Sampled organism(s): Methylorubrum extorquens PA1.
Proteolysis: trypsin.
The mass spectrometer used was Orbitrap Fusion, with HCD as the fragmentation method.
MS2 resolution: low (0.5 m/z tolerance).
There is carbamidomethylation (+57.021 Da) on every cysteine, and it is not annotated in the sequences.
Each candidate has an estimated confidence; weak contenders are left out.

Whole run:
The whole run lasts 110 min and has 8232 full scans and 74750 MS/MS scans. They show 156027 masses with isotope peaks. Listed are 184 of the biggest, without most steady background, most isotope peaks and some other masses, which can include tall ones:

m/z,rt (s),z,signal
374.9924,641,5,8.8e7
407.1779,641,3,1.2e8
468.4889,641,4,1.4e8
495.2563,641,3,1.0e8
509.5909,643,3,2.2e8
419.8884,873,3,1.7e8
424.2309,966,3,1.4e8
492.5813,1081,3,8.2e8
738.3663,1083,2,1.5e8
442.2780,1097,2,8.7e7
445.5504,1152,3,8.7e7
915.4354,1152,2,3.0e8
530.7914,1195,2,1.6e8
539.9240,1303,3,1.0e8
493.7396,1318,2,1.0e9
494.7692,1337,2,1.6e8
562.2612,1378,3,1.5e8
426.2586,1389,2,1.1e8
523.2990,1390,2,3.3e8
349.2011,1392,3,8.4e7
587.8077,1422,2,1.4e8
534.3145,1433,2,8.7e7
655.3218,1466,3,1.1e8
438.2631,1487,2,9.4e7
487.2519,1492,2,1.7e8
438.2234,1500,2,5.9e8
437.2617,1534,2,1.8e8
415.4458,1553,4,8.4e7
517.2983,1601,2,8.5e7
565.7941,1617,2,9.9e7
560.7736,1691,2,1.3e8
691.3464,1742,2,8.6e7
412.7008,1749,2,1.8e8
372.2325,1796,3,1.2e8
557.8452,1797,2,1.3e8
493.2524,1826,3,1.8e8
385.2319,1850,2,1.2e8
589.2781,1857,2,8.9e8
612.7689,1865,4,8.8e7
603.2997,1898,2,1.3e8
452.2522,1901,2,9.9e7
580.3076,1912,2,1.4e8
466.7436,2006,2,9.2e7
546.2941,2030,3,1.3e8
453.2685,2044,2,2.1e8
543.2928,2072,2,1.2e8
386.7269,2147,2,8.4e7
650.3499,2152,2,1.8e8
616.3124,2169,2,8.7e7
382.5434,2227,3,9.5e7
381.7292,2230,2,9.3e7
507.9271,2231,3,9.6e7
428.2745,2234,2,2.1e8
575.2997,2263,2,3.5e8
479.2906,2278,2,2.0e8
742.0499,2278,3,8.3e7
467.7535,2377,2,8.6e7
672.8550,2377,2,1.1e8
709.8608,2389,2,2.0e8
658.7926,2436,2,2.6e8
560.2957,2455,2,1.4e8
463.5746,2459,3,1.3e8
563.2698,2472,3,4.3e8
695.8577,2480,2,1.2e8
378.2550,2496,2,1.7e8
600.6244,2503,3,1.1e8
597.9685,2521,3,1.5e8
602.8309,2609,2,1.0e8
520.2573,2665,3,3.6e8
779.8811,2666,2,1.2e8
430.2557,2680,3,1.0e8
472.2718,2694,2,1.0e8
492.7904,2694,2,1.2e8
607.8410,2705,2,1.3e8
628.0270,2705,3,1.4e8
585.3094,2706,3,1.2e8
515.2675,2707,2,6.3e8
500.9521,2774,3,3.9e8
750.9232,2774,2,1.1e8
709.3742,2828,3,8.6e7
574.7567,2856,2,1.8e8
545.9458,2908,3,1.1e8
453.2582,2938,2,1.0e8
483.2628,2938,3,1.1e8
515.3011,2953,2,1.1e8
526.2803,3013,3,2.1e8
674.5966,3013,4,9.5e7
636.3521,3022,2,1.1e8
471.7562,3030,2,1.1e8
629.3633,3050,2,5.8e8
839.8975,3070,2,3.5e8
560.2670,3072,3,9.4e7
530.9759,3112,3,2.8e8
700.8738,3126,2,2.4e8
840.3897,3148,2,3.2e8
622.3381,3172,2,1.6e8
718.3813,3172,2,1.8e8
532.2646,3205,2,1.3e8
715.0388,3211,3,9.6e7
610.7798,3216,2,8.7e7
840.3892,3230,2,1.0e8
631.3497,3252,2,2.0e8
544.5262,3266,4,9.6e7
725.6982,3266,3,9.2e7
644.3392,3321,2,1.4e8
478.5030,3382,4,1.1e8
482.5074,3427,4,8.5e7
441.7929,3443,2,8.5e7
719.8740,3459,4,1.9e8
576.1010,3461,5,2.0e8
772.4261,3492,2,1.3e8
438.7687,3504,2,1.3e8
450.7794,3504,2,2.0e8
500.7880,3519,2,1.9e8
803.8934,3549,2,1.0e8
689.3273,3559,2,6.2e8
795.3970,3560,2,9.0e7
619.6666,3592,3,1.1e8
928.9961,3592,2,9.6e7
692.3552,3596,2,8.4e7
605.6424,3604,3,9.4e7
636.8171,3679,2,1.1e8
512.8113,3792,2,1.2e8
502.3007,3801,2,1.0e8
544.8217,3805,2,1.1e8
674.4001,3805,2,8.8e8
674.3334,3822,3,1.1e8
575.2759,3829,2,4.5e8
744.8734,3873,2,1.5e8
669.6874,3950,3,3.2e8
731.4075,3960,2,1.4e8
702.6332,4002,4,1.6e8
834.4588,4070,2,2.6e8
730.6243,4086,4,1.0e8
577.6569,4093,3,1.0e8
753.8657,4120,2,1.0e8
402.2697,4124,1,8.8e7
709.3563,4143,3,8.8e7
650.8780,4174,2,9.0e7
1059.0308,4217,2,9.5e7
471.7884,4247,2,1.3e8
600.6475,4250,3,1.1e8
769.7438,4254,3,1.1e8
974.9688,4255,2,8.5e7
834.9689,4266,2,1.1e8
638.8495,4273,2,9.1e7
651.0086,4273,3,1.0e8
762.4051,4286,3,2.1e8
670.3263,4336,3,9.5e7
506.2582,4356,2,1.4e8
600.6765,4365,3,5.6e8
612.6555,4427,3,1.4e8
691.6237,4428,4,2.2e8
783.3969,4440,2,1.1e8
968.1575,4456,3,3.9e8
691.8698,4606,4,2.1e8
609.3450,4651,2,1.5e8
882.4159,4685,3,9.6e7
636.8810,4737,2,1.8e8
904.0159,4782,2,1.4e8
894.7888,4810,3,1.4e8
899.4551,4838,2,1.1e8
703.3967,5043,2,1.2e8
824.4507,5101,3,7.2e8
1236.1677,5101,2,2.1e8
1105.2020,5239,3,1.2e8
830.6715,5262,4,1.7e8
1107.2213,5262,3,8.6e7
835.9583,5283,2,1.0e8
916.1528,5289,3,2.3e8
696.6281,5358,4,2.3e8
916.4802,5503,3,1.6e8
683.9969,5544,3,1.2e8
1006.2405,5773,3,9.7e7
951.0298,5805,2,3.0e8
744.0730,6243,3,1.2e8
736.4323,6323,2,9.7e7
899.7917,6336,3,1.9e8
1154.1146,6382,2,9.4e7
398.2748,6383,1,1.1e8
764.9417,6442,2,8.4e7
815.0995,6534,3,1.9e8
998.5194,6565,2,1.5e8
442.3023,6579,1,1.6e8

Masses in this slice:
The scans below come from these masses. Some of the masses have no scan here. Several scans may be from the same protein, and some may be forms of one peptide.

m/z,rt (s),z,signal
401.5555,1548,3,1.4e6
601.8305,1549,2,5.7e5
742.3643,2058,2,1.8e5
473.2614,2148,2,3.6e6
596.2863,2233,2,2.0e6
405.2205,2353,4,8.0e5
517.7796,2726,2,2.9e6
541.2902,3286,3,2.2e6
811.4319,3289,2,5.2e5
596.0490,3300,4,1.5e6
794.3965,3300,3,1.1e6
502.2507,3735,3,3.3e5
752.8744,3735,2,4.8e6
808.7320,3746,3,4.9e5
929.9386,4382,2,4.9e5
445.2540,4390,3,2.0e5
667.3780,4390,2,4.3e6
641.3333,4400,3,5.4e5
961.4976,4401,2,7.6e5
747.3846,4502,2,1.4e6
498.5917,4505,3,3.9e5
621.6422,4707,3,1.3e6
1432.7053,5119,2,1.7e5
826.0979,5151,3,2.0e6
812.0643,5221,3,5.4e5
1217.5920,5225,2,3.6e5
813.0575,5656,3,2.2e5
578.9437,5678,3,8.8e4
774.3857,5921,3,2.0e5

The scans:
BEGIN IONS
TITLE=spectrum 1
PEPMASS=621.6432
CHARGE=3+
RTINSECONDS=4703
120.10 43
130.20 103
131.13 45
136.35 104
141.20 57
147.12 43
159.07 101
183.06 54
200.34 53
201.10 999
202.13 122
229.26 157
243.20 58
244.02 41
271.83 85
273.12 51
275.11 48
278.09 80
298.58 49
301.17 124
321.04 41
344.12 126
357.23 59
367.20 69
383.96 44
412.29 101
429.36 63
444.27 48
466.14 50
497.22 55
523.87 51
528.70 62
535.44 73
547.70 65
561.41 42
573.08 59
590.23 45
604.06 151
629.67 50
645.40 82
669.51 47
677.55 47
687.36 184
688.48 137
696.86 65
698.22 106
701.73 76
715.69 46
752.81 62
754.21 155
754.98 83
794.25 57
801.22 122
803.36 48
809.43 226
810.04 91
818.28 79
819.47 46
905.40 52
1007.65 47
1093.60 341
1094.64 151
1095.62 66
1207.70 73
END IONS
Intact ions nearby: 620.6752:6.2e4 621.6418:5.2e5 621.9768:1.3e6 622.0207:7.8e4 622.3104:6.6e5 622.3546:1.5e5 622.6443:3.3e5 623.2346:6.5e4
Sequences that fit: {"DIQNWISTSMPEWKK": "99%"}
Protein: 4-hydroxy-3-methylbut-2-en-1-yl diphosphate synthase (flavodoxin) (ispG, A0A2N9AUL0, Methylorubrum extorquens)
Peak assignments: 130.20: y1-NH3 | 147.12: y1 | 159.07: immonium W | 201.10: a2 | 229.26: b2 | 275.11: y2 | 344.12: y5 2+ | 357.23: b3 | 429.36: b7 2+ | 590.23: y4 | 604.06: y10 2+ | 687.36: y5 | 696.86: y11 2+ | 754.21: y12 2+ | 905.40: y7 | 1093.60: y9 | 1094.64: y9 M+1

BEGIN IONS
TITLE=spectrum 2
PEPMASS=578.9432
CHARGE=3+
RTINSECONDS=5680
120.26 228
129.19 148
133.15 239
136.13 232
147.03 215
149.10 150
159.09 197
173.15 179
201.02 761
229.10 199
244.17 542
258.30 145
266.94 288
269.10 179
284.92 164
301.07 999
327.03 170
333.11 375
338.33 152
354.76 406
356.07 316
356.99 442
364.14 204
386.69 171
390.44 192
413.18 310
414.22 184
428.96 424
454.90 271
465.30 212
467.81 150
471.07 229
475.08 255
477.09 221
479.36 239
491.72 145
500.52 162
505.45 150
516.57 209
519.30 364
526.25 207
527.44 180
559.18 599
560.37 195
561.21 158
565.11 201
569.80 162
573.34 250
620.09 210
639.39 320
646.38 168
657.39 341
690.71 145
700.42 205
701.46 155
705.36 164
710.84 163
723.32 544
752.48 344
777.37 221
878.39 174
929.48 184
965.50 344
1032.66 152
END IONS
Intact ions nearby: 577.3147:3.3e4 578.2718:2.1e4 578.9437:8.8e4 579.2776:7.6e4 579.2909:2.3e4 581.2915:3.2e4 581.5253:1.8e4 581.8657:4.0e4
Relative to scan 1, this peptide measures about 128.10 Da lighter. The peaks in common include that scan's b2, b3, b7 2+ and y1. Shifted by that mass: scan 1's y5 to 559.18 (y4 here), y7 to 777.37 (y6 here), y9 to 965.50 (y8 here).
Sequences that fit: {"DIQNWISTSMPEWK": "99%"}
Protein: 4-hydroxy-3-methylbut-2-en-1-yl diphosphate synthase (flavodoxin) (ispG, A0A2N9AUL0, Methylorubrum extorquens)
Peak assignments: 147.03: y1 | 159.09: immonium W | 201.02: a2 | 229.10: b2 | 333.11: y2 | 356.99: b3 | 428.96: b7 2+ | 471.07: b4 | 559.18: y4 | 560.37: y4 M+1 | 657.39: b5 | 777.37: y6 | 878.39: y7 | 965.50: y8

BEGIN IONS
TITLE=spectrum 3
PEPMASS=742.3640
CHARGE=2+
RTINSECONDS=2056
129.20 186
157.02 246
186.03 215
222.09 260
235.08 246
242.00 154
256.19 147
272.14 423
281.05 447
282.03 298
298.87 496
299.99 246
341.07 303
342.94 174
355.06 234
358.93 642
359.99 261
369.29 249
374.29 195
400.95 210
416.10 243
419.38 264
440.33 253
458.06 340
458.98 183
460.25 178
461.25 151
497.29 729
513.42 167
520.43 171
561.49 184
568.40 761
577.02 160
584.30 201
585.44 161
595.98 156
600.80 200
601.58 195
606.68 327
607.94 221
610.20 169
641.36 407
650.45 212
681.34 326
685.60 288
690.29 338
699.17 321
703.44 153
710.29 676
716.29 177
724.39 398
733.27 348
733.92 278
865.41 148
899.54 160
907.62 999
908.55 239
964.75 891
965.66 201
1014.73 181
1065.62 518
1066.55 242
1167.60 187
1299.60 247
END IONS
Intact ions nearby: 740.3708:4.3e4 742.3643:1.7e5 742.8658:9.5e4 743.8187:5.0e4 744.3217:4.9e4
Sequences that fit: {"SPSM[+15.9949]TGPEIAGPAPR": "99%"}
Protein: 4-hydroxy-3-methylbut-2-en-1-yl diphosphate synthase (flavodoxin) (ispG, A0A2N9AUL0, Methylorubrum extorquens)
Peak assignments: 157.02: a2 or y1-H2O | 272.14: y2 or b3 | 341.07: y7 2+ | 419.38: b4 | 440.33: y4 | 497.29: y5 | 520.43: b5 | 568.40: y6 | 606.68: y12 2+ | 650.45: y13 2+ | 681.34: y7 | 699.17: y14 2+ | 733.27: parent-H2O 2+ | 907.62: y9 | 908.55: y9 M+1 | 964.75: y10 | 965.66: y10 M+1 | 1065.62: y11 | 1066.55: y11 M+1 | 1299.60: y13

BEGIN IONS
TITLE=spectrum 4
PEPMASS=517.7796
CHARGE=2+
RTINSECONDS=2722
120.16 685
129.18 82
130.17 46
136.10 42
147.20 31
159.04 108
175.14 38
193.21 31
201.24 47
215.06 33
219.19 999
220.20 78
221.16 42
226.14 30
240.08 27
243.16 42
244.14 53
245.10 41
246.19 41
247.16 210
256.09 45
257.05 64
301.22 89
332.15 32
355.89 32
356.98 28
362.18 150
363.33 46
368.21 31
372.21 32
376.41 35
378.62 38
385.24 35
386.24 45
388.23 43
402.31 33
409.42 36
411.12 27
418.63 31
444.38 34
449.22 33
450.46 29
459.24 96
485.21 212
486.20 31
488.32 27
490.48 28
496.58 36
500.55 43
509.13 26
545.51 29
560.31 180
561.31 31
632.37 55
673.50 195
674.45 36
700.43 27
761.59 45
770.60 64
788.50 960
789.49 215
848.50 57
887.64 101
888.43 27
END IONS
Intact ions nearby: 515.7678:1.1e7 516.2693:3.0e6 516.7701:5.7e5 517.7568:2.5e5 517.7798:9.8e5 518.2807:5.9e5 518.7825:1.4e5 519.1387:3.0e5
Sequences that fit: {"FVDLTSAGPK": "99%"}
Protein: Dihydroorotase (BK022_21400, A0A1S1NWN6, Methylorubrum extorquens)
Peak assignments: 129.18: y1-H2O | 147.20: y1 | 219.19: a2 | 226.14: y2-H2O | 244.14: y2 | 247.16: b2 | 301.22: y3 | 362.18: b3 | 363.33: b3 M+1 | 372.21: y4 | 459.24: y5 | 560.31: y6 | 561.31: y6 M+1 | 673.50: y7 | 674.45: y7 M+1 | 788.50: y8 | 789.49: y8 M+1 | 887.64: y9

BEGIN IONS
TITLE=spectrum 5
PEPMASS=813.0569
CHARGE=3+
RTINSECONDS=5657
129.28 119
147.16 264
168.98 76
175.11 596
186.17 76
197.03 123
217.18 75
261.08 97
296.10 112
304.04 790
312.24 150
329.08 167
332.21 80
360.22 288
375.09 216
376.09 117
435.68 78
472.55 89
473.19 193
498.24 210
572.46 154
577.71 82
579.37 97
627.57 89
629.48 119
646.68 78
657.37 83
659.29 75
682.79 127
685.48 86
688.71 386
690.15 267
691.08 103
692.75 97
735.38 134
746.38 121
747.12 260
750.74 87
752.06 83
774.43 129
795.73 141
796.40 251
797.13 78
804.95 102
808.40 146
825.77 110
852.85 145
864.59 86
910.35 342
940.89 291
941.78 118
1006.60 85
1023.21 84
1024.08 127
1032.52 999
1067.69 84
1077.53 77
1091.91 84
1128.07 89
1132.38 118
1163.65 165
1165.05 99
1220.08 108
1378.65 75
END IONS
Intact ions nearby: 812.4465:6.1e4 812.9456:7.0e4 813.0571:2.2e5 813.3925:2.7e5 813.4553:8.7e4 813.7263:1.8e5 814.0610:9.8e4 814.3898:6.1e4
Sequences that fit: {"[+43.0058]-MEAPFDLVLSGGTLVNHDGEHR": "80%", "other": "20%"}
Protein: Dihydroorotase (BK022_21400, A0A1S1NWN6, Methylorubrum extorquens), if the peptide is right
Peak assignments: 175.11: y1 | 304.04: b2 | 312.24: y2 | 375.09: b3 | 498.24: y4 | 646.68: y12 2+ | 688.71: y19 3+ | 690.15: y13 2+ | 746.38: y14 2+ | 852.85: y16 2+ | 910.35: y17 2+ | 1023.21: y19-H2O 2+ | 1067.69: y20 2+ | 1132.38: y21 2+ or b21 2+ | 1378.65: y13

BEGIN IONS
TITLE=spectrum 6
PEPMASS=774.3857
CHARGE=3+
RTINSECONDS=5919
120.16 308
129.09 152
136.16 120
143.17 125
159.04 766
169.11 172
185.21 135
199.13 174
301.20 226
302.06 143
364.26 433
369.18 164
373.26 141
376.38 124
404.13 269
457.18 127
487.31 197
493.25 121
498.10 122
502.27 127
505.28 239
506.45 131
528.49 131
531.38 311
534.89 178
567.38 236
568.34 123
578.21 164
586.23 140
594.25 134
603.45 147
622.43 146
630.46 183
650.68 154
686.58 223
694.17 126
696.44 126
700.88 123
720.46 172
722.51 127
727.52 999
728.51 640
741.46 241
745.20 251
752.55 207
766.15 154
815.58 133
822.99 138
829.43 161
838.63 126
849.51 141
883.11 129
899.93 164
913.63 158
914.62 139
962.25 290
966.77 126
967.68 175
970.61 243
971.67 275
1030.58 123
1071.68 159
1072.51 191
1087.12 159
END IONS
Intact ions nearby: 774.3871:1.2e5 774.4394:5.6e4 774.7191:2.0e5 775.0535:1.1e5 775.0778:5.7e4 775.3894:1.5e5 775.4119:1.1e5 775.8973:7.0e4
Sequences that fit: {"CGWTPYDGLTVTGWPVGTVVR": "99%"}
Protein: Dihydroorotase (BK022_21400, A0A1S1NWN6, Methylorubrum extorquens)
Peak assignments: 136.16: immonium Y | 159.04: immonium W | 364.26: y7 2+ | 373.26: y3 | 404.13: b3 | 505.28: b4 | 531.38: y5 | 567.38: b10-H2O 2+ | 586.23: y11 2+ | 630.46: y6 | 727.52: y7 | 913.63: y8 | 970.61: y9 | 1071.68: y10

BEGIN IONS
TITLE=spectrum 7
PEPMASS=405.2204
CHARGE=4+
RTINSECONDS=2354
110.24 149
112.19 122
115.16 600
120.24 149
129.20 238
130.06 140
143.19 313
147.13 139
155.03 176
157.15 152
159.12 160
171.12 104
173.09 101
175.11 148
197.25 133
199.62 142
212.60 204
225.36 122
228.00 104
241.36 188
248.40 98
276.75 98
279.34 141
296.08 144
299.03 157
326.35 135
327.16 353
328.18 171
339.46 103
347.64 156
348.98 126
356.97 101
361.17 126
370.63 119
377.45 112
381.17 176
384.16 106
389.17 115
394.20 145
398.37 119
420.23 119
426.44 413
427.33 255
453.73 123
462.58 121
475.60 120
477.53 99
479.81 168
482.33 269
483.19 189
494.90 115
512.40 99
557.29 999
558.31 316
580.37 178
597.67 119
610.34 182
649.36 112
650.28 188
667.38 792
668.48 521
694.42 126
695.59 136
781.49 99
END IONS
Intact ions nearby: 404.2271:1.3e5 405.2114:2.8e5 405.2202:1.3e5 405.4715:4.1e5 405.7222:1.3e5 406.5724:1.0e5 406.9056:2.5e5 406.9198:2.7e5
Sequences that fit: {"GLRVPGDAASHPVWR": "99%"}
Protein: Dihydroorotase (BK022_21400, A0A1S1NWN6, Methylorubrum extorquens)
Peak assignments: 110.24: immonium H | 143.19: a2 | 157.15: y1-H2O | 159.12: immonium W | 171.12: b2 | 175.11: y1 | 327.16: b3 | 361.17: y2 | 426.44: b4 or y7 2+ | 462.58: y8 2+ or b10 2+ | 557.29: y4 | 558.31: y4 M+1 | 580.37: b6 | 694.42: y5 | 781.49: y6

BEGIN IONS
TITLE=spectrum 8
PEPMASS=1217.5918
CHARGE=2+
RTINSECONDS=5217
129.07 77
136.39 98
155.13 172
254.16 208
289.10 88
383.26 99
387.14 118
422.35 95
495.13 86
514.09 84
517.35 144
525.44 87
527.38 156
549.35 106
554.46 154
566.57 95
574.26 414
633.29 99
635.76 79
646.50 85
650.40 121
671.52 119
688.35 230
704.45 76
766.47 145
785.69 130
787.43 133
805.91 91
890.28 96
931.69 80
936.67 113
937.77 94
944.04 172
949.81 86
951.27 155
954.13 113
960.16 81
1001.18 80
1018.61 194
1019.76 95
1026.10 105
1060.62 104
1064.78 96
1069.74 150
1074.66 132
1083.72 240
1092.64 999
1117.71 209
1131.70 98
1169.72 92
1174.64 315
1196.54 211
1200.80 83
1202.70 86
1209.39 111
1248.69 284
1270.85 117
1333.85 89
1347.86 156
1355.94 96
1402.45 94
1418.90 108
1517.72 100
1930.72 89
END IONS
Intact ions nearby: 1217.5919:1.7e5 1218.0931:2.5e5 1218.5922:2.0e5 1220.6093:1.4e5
Sequences that fit: {"SYPGVEGLNVAVMGCIVNGPGESK": "99%"}
Protein: 4-hydroxy-3-methylbut-2-en-1-yl diphosphate synthase (flavodoxin) (ispG, A0A2N9AUL0, Methylorubrum extorquens)
Peak assignments: 129.07: y1-H2O | 136.39: immonium Y | 387.14: b4-H2O | 517.35: y5 | 574.26: y6 | 633.29: b6 | 671.52: y7-NH3 | 688.35: y7 | 787.43: y8 | 1060.62: y10 | 1069.74: b11-H2O | 1092.64: y22 2+ | 1117.71: y11 | 1169.72: b12-NH3 | 1248.69: y12 | 1347.86: y13 | 1418.90: y14 | 1517.72: y15 or b15-NH3

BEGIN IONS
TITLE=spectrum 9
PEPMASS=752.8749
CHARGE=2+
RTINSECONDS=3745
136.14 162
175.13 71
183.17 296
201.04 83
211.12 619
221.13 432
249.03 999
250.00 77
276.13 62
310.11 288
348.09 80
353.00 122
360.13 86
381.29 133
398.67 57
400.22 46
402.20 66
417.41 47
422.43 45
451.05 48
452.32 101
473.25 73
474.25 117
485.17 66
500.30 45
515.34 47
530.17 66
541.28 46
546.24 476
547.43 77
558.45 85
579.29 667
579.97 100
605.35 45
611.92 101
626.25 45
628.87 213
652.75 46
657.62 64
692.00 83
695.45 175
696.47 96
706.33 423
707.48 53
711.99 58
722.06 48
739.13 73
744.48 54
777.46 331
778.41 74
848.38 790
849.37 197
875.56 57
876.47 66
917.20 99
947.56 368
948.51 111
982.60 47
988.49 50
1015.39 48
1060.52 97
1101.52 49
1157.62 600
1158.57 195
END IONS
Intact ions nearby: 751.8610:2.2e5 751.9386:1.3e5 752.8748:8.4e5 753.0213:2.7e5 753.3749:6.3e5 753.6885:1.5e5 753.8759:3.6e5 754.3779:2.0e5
Sequences that fit: {"TFVPLVAACPGCGR": "99%"}
Protein: 4-hydroxy-3-methylbut-2-en-1-yl diphosphate synthase (flavodoxin) (ispG, A0A2N9AUL0, Methylorubrum extorquens)
Peak assignments: 175.13: y1 | 221.13: a2 | 249.03: b2 | 348.09: b3 | 417.41: a4 | 474.25: y9 2+ | 546.24: y5 | 547.43: y5 M+1 | 558.45: b5 | 579.29: y11 2+ | 628.87: y12 2+ | 706.33: y6 | 707.48: y6 M+1 | 777.46: y7 | 778.41: y7 M+1 | 848.38: y8 | 849.37: y8 M+1 | 947.56: y9 | 948.51: y9 M+1 | 1060.52: y10 | 1157.62: y11 | 1158.57: y11 M+1

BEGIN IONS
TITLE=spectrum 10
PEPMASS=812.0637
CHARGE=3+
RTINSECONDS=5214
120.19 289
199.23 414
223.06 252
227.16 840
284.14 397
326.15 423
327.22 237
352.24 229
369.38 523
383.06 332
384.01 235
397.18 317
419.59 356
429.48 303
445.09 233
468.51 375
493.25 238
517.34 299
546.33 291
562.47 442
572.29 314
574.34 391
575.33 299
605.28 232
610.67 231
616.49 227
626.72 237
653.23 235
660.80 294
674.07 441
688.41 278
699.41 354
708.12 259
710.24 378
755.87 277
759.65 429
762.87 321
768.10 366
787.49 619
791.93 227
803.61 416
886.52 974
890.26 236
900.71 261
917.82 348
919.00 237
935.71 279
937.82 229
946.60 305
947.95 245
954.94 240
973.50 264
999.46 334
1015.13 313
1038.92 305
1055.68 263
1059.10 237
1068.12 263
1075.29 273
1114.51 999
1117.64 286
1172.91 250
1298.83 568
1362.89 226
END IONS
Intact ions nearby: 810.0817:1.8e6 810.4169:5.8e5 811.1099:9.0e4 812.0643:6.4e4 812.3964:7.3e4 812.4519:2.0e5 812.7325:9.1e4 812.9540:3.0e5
Same neutral mass as scan 8, in a different charge state and at about the same time. Shared peaks include that scan's y5, y6, y7, y8 and y11.
Sequences that fit: {"SYPGVEGLNVAVMGCIVNGPGESK": "90%"}
Protein: 4-hydroxy-3-methylbut-2-en-1-yl diphosphate synthase (flavodoxin) (ispG, A0A2N9AUL0, Methylorubrum extorquens)
Peak assignments: 517.34: y5 | 574.34: y6 | 688.41: y7 | 710.24: y14 2+ | 759.65: y15 2+ | 768.10: b15 2+ | 787.49: y8 | 803.61: b8 | 900.71: y9 | 1117.64: y11

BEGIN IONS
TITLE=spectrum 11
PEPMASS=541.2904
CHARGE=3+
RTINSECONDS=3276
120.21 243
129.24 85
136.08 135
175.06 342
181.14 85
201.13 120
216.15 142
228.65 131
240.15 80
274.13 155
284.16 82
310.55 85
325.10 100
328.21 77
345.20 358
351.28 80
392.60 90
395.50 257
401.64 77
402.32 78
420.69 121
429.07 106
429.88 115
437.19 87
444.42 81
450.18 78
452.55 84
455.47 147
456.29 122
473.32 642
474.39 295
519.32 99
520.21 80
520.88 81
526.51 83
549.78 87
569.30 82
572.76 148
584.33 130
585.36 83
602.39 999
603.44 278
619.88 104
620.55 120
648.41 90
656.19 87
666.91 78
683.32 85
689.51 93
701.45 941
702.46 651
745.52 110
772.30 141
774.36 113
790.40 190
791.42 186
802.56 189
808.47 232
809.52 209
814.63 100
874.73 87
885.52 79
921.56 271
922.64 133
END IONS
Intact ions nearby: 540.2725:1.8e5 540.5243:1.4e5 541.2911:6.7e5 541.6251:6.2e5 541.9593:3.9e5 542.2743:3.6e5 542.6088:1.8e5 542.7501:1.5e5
Sequences that fit: {"KDTQFSTIVEQAVR": "99%"}
Protein: 4-hydroxy-3-methylbut-2-en-1-yl diphosphate synthase (flavodoxin) (ispG, A0A2N9AUL0, Methylorubrum extorquens)
Peak assignments: 120.21: immonium F | 175.06: y1 | 216.15: a2 | 274.13: y2 | 345.20: b3 or y3 | 351.28: y6 2+ | 473.32: y4 or b4 | 584.33: y5-H2O | 602.39: y5 | 603.44: y5 M+1 | 701.45: y6 | 790.40: b7-H2O | 808.47: b7 | 814.63: y7 | 921.56: b8 | 922.64: b8 M+1

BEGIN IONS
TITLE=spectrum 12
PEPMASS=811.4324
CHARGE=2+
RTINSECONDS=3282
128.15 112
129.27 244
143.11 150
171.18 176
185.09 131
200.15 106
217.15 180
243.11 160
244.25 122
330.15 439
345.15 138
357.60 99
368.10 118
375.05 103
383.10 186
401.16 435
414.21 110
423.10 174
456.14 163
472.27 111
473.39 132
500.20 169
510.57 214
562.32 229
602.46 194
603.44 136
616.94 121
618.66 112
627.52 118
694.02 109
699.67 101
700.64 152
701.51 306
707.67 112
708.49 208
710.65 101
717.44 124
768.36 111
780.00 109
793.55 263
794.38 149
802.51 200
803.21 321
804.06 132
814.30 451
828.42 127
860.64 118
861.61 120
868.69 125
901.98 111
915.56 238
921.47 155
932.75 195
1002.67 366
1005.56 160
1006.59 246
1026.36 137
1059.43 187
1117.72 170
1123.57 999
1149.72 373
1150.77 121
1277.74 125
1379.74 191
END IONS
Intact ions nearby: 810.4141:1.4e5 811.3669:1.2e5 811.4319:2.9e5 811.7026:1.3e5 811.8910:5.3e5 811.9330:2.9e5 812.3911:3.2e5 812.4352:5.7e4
The same neutral mass as scan 11, at another charge and at about the same time. Shared peaks include that scan's b8, y5 and y6.
Sequences that fit: {"KDTQFSTIVEQAVR": "99%"}
Protein: 4-hydroxy-3-methylbut-2-en-1-yl diphosphate synthase (flavodoxin) (ispG, A0A2N9AUL0, Methylorubrum extorquens)
Peak assignments: 244.25: b2 | 345.15: b3 or y3 | 473.39: y4 or b4 | 602.46: y5 | 701.51: y6 | 802.51: parent-H2O 2+ | 915.56: y8 | 921.47: b8 | 1002.67: y9 | 1149.72: y10 | 1150.77: y10 M+1 | 1277.74: y11 or b11

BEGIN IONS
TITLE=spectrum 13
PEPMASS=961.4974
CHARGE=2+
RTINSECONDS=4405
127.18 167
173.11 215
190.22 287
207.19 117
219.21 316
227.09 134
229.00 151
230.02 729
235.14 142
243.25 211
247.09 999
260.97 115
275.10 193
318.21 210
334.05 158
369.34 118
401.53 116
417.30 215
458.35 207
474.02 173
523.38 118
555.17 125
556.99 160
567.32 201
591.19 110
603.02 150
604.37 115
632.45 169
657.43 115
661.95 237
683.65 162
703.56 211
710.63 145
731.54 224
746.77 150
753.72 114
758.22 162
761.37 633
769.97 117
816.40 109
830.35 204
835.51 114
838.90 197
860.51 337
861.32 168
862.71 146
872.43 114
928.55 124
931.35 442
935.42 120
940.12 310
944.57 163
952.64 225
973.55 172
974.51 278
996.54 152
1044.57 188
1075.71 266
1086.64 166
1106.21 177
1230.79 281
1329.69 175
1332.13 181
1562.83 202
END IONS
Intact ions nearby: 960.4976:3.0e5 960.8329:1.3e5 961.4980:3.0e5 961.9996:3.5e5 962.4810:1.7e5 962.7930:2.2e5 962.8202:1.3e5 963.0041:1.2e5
Sequences that fit: {"VFIGSSTGSLLVEDDAGVR": "99%"}
Protein: Dihydroorotase (BK022_21400, A0A1S1NWN6, Methylorubrum extorquens)
Peak assignments: 219.21: a2 | 247.09: b2 | 417.30: b4 | 632.45: y6 | 753.72: y15 2+ | 761.37: y7 | 860.51: y8 | 861.32: y8 M+1 | 952.64: parent-H2O 2+ | 973.55: y9 | 1044.57: b11-H2O | 1086.64: y10 | 1230.79: y12 | 1562.83: y16

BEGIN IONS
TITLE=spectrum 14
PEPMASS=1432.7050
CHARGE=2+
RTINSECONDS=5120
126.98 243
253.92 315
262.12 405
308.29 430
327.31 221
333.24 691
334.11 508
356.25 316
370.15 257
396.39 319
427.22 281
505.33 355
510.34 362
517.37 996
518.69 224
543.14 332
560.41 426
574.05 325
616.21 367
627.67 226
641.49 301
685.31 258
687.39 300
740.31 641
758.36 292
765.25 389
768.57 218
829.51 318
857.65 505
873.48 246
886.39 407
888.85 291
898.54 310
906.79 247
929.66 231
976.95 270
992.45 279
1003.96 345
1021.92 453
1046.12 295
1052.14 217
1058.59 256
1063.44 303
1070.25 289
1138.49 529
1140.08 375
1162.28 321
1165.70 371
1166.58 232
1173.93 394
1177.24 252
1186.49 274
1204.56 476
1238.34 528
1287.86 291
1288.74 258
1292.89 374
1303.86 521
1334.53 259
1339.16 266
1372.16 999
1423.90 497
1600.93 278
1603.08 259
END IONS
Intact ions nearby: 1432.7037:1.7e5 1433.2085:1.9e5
Sequences that fit: {"AAVMGGVTAVFEMPNTNPQTTSAAALADK via the M+1 peak": "85%", "other": "15%"}
Protein: Dihydroorotase (BK022_21400, A0A1S1NWN6, Methylorubrum extorquens)
Peak assignments: 262.12: y2 | 333.24: y3 | 517.37: y5 | 687.39: b8 | 740.31: b9-H2O | 758.36: b9 | 829.51: a10 or y9-H2O | 857.65: b10 | 1003.96: y19 2+ | 1058.59: y11-H2O | 1287.86: y13 | 1288.74: y13 M+1

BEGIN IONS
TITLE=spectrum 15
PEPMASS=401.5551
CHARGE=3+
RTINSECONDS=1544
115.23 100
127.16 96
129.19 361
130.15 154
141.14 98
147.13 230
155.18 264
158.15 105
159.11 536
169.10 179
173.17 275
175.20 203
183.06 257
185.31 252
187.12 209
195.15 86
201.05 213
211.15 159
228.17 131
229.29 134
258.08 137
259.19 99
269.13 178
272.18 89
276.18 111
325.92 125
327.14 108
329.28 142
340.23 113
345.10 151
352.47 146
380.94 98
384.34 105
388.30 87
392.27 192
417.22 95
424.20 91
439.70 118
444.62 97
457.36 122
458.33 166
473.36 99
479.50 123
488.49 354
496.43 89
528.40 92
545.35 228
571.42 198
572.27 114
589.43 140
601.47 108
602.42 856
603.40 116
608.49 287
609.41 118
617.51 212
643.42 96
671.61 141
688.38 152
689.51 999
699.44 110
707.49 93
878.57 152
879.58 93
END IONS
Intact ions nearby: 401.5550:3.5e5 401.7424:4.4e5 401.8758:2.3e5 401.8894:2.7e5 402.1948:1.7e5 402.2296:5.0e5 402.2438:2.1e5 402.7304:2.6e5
Sequences that fit: {"INPGNVGFKEK": "90%"}
Protein: 4-hydroxy-3-methylbut-2-en-1-yl diphosphate synthase (flavodoxin) (ispG, A0A2N9AUL0, Methylorubrum extorquens)
Peak assignments: 129.19: y1-H2O | 147.13: y1 | 211.15: b2-NH3 | 228.17: b2 | 276.18: y2 | 488.49: y9 2+ | 496.43: b5 | 545.35: y10 2+ | 608.49: y5 | 609.41: y5 M+1 | 707.49: y6 | 878.57: y8 | 879.58: y8 M+1

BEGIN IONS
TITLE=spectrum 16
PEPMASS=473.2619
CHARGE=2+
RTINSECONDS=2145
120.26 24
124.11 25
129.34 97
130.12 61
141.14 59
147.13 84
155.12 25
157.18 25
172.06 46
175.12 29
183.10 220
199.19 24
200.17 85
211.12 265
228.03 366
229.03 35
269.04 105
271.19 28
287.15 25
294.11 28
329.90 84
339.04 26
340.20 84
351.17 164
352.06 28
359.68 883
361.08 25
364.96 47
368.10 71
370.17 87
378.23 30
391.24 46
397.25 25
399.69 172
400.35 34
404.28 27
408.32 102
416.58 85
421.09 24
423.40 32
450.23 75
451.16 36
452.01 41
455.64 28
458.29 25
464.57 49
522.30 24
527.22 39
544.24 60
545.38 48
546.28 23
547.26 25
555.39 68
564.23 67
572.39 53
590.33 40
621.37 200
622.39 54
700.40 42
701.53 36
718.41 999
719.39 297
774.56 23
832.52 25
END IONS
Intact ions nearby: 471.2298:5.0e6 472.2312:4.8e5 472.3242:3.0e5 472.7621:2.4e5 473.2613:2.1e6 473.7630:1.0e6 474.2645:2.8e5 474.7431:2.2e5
Relative to scan 15, the neutral mass is about 257.13 Da lighter. The peaks in common include scan 15's b2 and y1. Shifted by that mass, divided by the ion's charge: scan 15's y5 to 351.17 (y3 here), y6 to 450.23 (y4 here), y8 to 621.37 (y6 here), y9 2+ to 359.68 (y7 2+ here), y10 2+ to 416.58 (y8 2+ here).
Sequences that fit: {"INPGNVGFK": "99%"}
Protein: 4-hydroxy-3-methylbut-2-en-1-yl diphosphate synthase (flavodoxin) (ispG, A0A2N9AUL0, Methylorubrum extorquens)
Peak assignments: 147.13: y1 | 200.17: a2 | 211.12: b2-NH3 | 228.03: b2 | 294.11: y2 | 351.17: y3 | 352.06: y3 M+1 | 359.68: y7 2+ | 416.58: y8 2+ | 450.23: y4 | 547.26: y5-NH3 | 564.23: y5 | 621.37: y6 | 622.39: y6 M+1 | 718.41: y7 | 719.39: y7 M+1 | 832.52: y8

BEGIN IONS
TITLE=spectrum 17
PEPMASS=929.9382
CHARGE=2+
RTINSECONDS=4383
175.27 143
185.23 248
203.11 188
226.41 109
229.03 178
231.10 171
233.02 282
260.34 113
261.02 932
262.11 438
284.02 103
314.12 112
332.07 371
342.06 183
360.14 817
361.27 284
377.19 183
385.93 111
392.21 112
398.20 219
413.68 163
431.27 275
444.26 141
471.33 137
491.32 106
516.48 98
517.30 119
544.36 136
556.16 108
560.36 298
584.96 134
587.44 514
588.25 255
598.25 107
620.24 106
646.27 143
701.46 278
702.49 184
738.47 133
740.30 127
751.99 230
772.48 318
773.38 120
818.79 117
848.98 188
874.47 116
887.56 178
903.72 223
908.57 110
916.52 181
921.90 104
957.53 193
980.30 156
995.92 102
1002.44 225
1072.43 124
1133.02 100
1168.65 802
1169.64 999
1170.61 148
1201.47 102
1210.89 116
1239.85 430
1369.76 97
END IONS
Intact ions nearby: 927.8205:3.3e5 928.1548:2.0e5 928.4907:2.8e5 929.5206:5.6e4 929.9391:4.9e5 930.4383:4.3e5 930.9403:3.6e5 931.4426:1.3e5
Sequences that fit: {"MEVMEAPDALANPIDSR": "99%"}
Protein: 4-hydroxy-3-methylbut-2-en-1-yl diphosphate synthase (flavodoxin) (ispG, A0A2N9AUL0, Methylorubrum extorquens)
Peak assignments: 175.27: y1 | 233.02: a2 | 261.02: b2 | 332.07: a3 | 342.06: b3-H2O | 360.14: b3 | 361.27: b3 M+1 | 377.19: y3 | 491.32: b4 | 584.96: y11 2+ | 587.44: y5 | 588.25: y5 M+1 | 620.24: b5 | 701.46: y6 | 772.48: y7 | 773.38: y7 M+1 | 1168.65: y11 | 1239.85: y12 | 1369.76: b13

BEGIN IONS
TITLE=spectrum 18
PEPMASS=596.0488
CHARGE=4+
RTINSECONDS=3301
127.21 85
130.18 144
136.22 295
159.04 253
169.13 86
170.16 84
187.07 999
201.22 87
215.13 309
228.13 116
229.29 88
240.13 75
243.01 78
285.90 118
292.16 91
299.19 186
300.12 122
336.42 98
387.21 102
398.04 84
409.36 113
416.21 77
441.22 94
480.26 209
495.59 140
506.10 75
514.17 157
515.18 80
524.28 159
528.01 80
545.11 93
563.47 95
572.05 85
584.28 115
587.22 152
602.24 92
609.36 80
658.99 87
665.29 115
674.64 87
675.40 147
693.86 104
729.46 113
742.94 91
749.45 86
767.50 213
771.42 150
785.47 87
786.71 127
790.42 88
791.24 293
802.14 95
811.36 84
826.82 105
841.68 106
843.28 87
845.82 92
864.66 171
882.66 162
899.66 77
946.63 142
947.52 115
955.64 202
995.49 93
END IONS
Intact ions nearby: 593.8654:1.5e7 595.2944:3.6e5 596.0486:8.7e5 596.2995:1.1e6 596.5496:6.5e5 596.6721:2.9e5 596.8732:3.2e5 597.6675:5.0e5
Sequences that fit: {"DVASVEVTPHHLTIDGTEAYAR": "99%"}
Protein: Dihydroorotase (BK022_21400, A0A1S1NWN6, Methylorubrum extorquens)
Peak assignments: 136.22: immonium Y | 187.07: a2 | 215.13: b2 | 228.13: y2-H2O | 409.36: y3 | 480.26: y4 | 528.01: y14 3+ | 609.36: y5 | 693.86: b13 2+ | 767.50: y7 | 791.24: y14 2+ | 841.68: y15 2+ | 955.64: y17 2+ | 995.49: y9

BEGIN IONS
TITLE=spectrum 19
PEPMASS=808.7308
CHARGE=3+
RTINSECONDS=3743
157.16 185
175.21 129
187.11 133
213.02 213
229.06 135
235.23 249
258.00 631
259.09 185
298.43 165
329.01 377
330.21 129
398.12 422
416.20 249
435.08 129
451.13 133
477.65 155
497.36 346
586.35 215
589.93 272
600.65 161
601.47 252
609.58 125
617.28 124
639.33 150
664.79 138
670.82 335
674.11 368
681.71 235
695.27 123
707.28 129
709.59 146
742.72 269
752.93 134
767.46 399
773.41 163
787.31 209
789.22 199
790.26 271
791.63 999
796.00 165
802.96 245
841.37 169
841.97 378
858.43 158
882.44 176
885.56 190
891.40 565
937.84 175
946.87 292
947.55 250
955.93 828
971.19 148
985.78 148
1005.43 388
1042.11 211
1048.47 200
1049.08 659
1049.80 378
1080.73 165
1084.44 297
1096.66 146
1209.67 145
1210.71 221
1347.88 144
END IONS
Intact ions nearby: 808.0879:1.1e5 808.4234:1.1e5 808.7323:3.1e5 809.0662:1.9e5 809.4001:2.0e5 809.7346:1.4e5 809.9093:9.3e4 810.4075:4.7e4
Relative to scan 18, this peptide measures about 43.00 Da heavier. Recurring here: scan 18's y7, y15 2+ and y17 2+. Moved by the same mass: scan 18's b2 to 258.00.
Sequences that fit: {"[+43.0058]-DVASVEVTPHHLTIDGTEAYAR": "80%", "other": "20%"}
Protein: Dihydroorotase (BK022_21400, A0A1S1NWN6, Methylorubrum extorquens), if the peptide is right
Peak assignments: 157.16: y1-H2O | 175.21: y1 | 229.06: y2-NH3 | 258.00: b2 | 329.01: b3 | 398.12: b4-H2O | 416.20: b4 | 664.79: b12 2+ or y12-H2O 2+ | 674.11: y12 2+ | 742.72: y13 2+ | 767.46: y7 | 802.96: parent-H2O 3+ | 841.37: y15 2+ | 882.44: y8 | 891.40: y16 2+ | 955.93: y17 2+ | 1005.43: y18 2+ | 1048.47: y19 2+ | 1084.44: y20 2+ | 1096.66: y10 | 1209.67: y11

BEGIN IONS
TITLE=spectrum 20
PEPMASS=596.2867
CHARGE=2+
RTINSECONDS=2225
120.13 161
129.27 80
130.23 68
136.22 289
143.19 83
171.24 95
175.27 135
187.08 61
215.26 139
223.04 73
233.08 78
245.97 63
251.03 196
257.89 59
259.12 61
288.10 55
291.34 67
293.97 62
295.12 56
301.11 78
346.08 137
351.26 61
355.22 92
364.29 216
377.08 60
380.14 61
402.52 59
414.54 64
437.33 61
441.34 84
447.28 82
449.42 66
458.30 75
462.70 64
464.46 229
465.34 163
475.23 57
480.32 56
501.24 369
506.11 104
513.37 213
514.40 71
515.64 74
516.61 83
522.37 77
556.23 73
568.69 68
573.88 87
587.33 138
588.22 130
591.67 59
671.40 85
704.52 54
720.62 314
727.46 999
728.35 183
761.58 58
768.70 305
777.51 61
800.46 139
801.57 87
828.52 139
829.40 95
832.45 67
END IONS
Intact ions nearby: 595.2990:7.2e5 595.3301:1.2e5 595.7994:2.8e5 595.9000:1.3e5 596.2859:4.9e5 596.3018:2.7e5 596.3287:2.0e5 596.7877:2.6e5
Sequences that fit: {"YSLTPEPGGDR": "99%"}
Protein: 4-hydroxy-3-methylbut-2-en-1-yl diphosphate synthase (flavodoxin) (ispG, A0A2N9AUL0, Methylorubrum extorquens)
Peak assignments: 175.27: y1 | 364.29: b3 | 437.33: a4 | 447.28: b4-H2O | 465.34: b4 | 501.24: y5 | 587.33: parent-H2O 2+ | 727.46: y7 | 728.35: y7 M+1 | 828.52: y8 | 829.40: y8 M+1

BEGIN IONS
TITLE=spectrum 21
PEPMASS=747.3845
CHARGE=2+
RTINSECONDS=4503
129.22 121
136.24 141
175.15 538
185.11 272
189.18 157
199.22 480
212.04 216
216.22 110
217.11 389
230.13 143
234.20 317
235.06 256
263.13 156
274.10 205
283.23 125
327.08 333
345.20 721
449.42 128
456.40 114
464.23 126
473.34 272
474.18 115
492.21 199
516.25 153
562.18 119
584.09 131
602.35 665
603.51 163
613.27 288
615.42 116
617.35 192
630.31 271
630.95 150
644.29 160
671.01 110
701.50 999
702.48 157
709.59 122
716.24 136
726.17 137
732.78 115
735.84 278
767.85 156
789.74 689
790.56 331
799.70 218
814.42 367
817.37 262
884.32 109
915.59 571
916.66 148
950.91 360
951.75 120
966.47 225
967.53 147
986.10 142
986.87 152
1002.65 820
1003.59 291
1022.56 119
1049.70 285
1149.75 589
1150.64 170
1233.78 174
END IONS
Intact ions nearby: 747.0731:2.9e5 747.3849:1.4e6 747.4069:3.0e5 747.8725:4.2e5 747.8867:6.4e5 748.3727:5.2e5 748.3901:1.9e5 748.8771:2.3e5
Against scan 11, this peptide measures about 128.09 Da lighter. Recurring here: that scan's y1, y2, y5, y6 and y7.
Sequences that fit: {"DTQFSTIVEQAVR": "99%"}
Protein: 4-hydroxy-3-methylbut-2-en-1-yl diphosphate synthase (flavodoxin) (ispG, A0A2N9AUL0, Methylorubrum extorquens)
Peak assignments: 175.15: y1 | 189.18: a2 | 199.22: b2-H2O | 217.11: b2 | 274.10: y2 | 345.20: b3 or y3 | 464.23: a4 | 473.34: y4 | 492.21: b4 | 562.18: b5-NH3 | 602.35: y5 | 603.51: y5 M+1 | 701.50: y6 | 702.48: y6 M+1 | 814.42: y7 | 915.59: y8 | 916.66: y8 M+1 | 1002.65: y9 | 1003.59: y9 M+1 | 1149.75: y10 | 1150.64: y10 M+1

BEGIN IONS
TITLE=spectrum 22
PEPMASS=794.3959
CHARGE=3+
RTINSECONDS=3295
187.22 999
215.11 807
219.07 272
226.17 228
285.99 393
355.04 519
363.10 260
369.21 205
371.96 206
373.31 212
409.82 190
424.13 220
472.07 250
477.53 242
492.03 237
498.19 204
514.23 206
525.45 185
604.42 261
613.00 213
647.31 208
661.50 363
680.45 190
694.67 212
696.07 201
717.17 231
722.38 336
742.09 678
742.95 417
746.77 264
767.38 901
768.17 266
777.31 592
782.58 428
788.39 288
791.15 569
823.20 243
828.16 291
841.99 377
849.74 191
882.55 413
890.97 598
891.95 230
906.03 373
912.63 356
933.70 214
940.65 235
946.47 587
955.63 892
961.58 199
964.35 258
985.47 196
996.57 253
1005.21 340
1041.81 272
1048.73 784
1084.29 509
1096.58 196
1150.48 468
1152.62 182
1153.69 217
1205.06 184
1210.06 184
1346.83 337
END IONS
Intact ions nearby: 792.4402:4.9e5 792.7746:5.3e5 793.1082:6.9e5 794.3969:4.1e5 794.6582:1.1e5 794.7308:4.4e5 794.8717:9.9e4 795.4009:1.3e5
The same neutral mass as scan 18, in a different charge state and at about the same time. The peaks in common include that scan's b2, y7, y14 2+ and y17 2+.
Sequences that fit: {"DVASVEVTPHHLTIDGTEAYAR": "99%"}
Protein: Dihydroorotase (BK022_21400, A0A1S1NWN6, Methylorubrum extorquens)
Peak assignments: 187.22: a2 or b4 2+ | 215.11: b2 | 285.99: b3 | 373.31: b4 | 472.07: b5 | 498.19: y9 2+ | 767.38: y7 | 788.39: parent-H2O 3+ | 791.15: y14 2+ | 882.55: y8 | 890.97: y16 2+ | 955.63: y17 2+ | 1005.21: y18 2+ | 1048.73: y19 2+ | 1084.29: y20 2+ | 1096.58: y10 | 1346.83: y12

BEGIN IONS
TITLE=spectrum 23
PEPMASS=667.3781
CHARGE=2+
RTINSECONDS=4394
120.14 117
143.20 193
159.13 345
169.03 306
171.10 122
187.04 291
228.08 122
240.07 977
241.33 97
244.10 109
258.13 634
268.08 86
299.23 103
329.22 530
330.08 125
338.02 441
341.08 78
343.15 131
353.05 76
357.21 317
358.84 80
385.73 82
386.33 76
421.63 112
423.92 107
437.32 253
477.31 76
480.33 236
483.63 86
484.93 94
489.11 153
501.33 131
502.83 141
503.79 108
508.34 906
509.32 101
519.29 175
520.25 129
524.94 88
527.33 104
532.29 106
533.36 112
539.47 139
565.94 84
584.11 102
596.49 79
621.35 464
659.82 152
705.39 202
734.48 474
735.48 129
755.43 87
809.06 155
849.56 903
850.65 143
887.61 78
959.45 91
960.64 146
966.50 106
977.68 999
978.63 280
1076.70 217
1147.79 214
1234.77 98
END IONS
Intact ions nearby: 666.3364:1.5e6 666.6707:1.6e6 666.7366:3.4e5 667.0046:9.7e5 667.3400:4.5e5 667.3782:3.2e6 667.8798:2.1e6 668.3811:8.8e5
Sequences that fit: {"VSAVQDLIAVYR": "99%"}
Protein: 4-hydroxy-3-methylbut-2-en-1-yl diphosphate synthase (flavodoxin) (ispG, A0A2N9AUL0, Methylorubrum extorquens)
Peak assignments: 159.13: a2 | 169.03: b2-H2O | 187.04: b2 | 240.07: b3-H2O | 258.13: b3 | 329.22: a4 | 338.02: y2 | 357.21: b4 | 437.32: y3 | 508.34: y4 | 509.32: y4 M+1 | 621.35: y5 | 734.48: y6 | 735.48: y6 M+1 | 849.56: y7 | 850.65: y7 M+1 | 960.64: y8-NH3 | 977.68: y8 | 1076.70: y9 | 1147.79: y10 | 1234.77: y11

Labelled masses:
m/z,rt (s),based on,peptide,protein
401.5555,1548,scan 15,INPGNVGFKEK,ispG
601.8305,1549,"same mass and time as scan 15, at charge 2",INPGNVGFKEK,ispG
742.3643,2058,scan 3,SPSM[+15.9949]TGPEIAGPAPR,ispG
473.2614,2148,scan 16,INPGNVGFK,ispG
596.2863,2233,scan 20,YSLTPEPGGDR,ispG
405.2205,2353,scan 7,GLRVPGDAASHPVWR,Dihydroorotase (A0A1S1NWN6)
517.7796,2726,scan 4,FVDLTSAGPK,Dihydroorotase (A0A1S1NWN6)
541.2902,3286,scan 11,KDTQFSTIVEQAVR,ispG
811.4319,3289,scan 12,KDTQFSTIVEQAVR,ispG
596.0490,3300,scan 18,DVASVEVTPHHLTIDGTEAYAR,Dihydroorotase (A0A1S1NWN6)
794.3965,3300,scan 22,DVASVEVTPHHLTIDGTEAYAR,Dihydroorotase (A0A1S1NWN6)
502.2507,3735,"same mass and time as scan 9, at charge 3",TFVPLVAACPGCGR,ispG
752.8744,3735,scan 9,TFVPLVAACPGCGR,ispG
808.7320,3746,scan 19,[+43.0058]-DVASVEVTPHHLTIDGTEAYAR (uncertain),"Dihydroorotase (A0A1S1NWN6), if the peptide is right"
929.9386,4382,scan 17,MEVMEAPDALANPIDSR,ispG
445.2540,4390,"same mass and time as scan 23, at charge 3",VSAVQDLIAVYR,ispG
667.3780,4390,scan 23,VSAVQDLIAVYR,ispG
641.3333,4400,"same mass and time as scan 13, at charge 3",VFIGSSTGSLLVEDDAGVR,Dihydroorotase (A0A1S1NWN6)
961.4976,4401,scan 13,VFIGSSTGSLLVEDDAGVR,Dihydroorotase (A0A1S1NWN6)
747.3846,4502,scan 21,DTQFSTIVEQAVR,ispG
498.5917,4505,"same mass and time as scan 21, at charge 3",DTQFSTIVEQAVR,ispG
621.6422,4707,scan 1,DIQNWISTSMPEWKK,ispG
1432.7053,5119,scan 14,AAVMGGVTAVFEMPNTNPQTTSAAALADK via the M+1 peak,Dihydroorotase (A0A1S1NWN6)
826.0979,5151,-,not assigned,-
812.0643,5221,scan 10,SYPGVEGLNVAVMGCIVNGPGESK,ispG
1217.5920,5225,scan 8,SYPGVEGLNVAVMGCIVNGPGESK,ispG
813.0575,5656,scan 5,[+43.0058]-MEAPFDLVLSGGTLVNHDGEHR (uncertain),"Dihydroorotase (A0A1S1NWN6), if the peptide is right"
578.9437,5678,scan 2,DIQNWISTSMPEWK,ispG
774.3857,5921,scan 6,CGWTPYDGLTVTGWPVGTVVR,Dihydroorotase (A0A1S1NWN6)

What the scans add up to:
- Scans 1, 2, 3, 8, 9, 10, 11, 12, 15, 16, 17, 20, 21 and 23: 12 peptides of 4-hydroxy-3-methylbut-2-en-1-yl diphosphate synthase (flavodoxin) (ispG, A0A2N9AUL0, Methylorubrum extorquens). These scans cover residues 1-32, 142-166, 236-247, 292-302, 320-333 and 345-383 of its 442 residues.
- Scans 4, 6, 7, 13, 14, 18 and 22: 6 peptides of Dihydroorotase (BK022_21400, A0A1S1NWN6, Methylorubrum extorquens). These scans cover residues 82-110, 150-168, 193-207, 249-270, 349-358 and 397-417 of its 445 residues. Scans 5 and 19 may belong here too.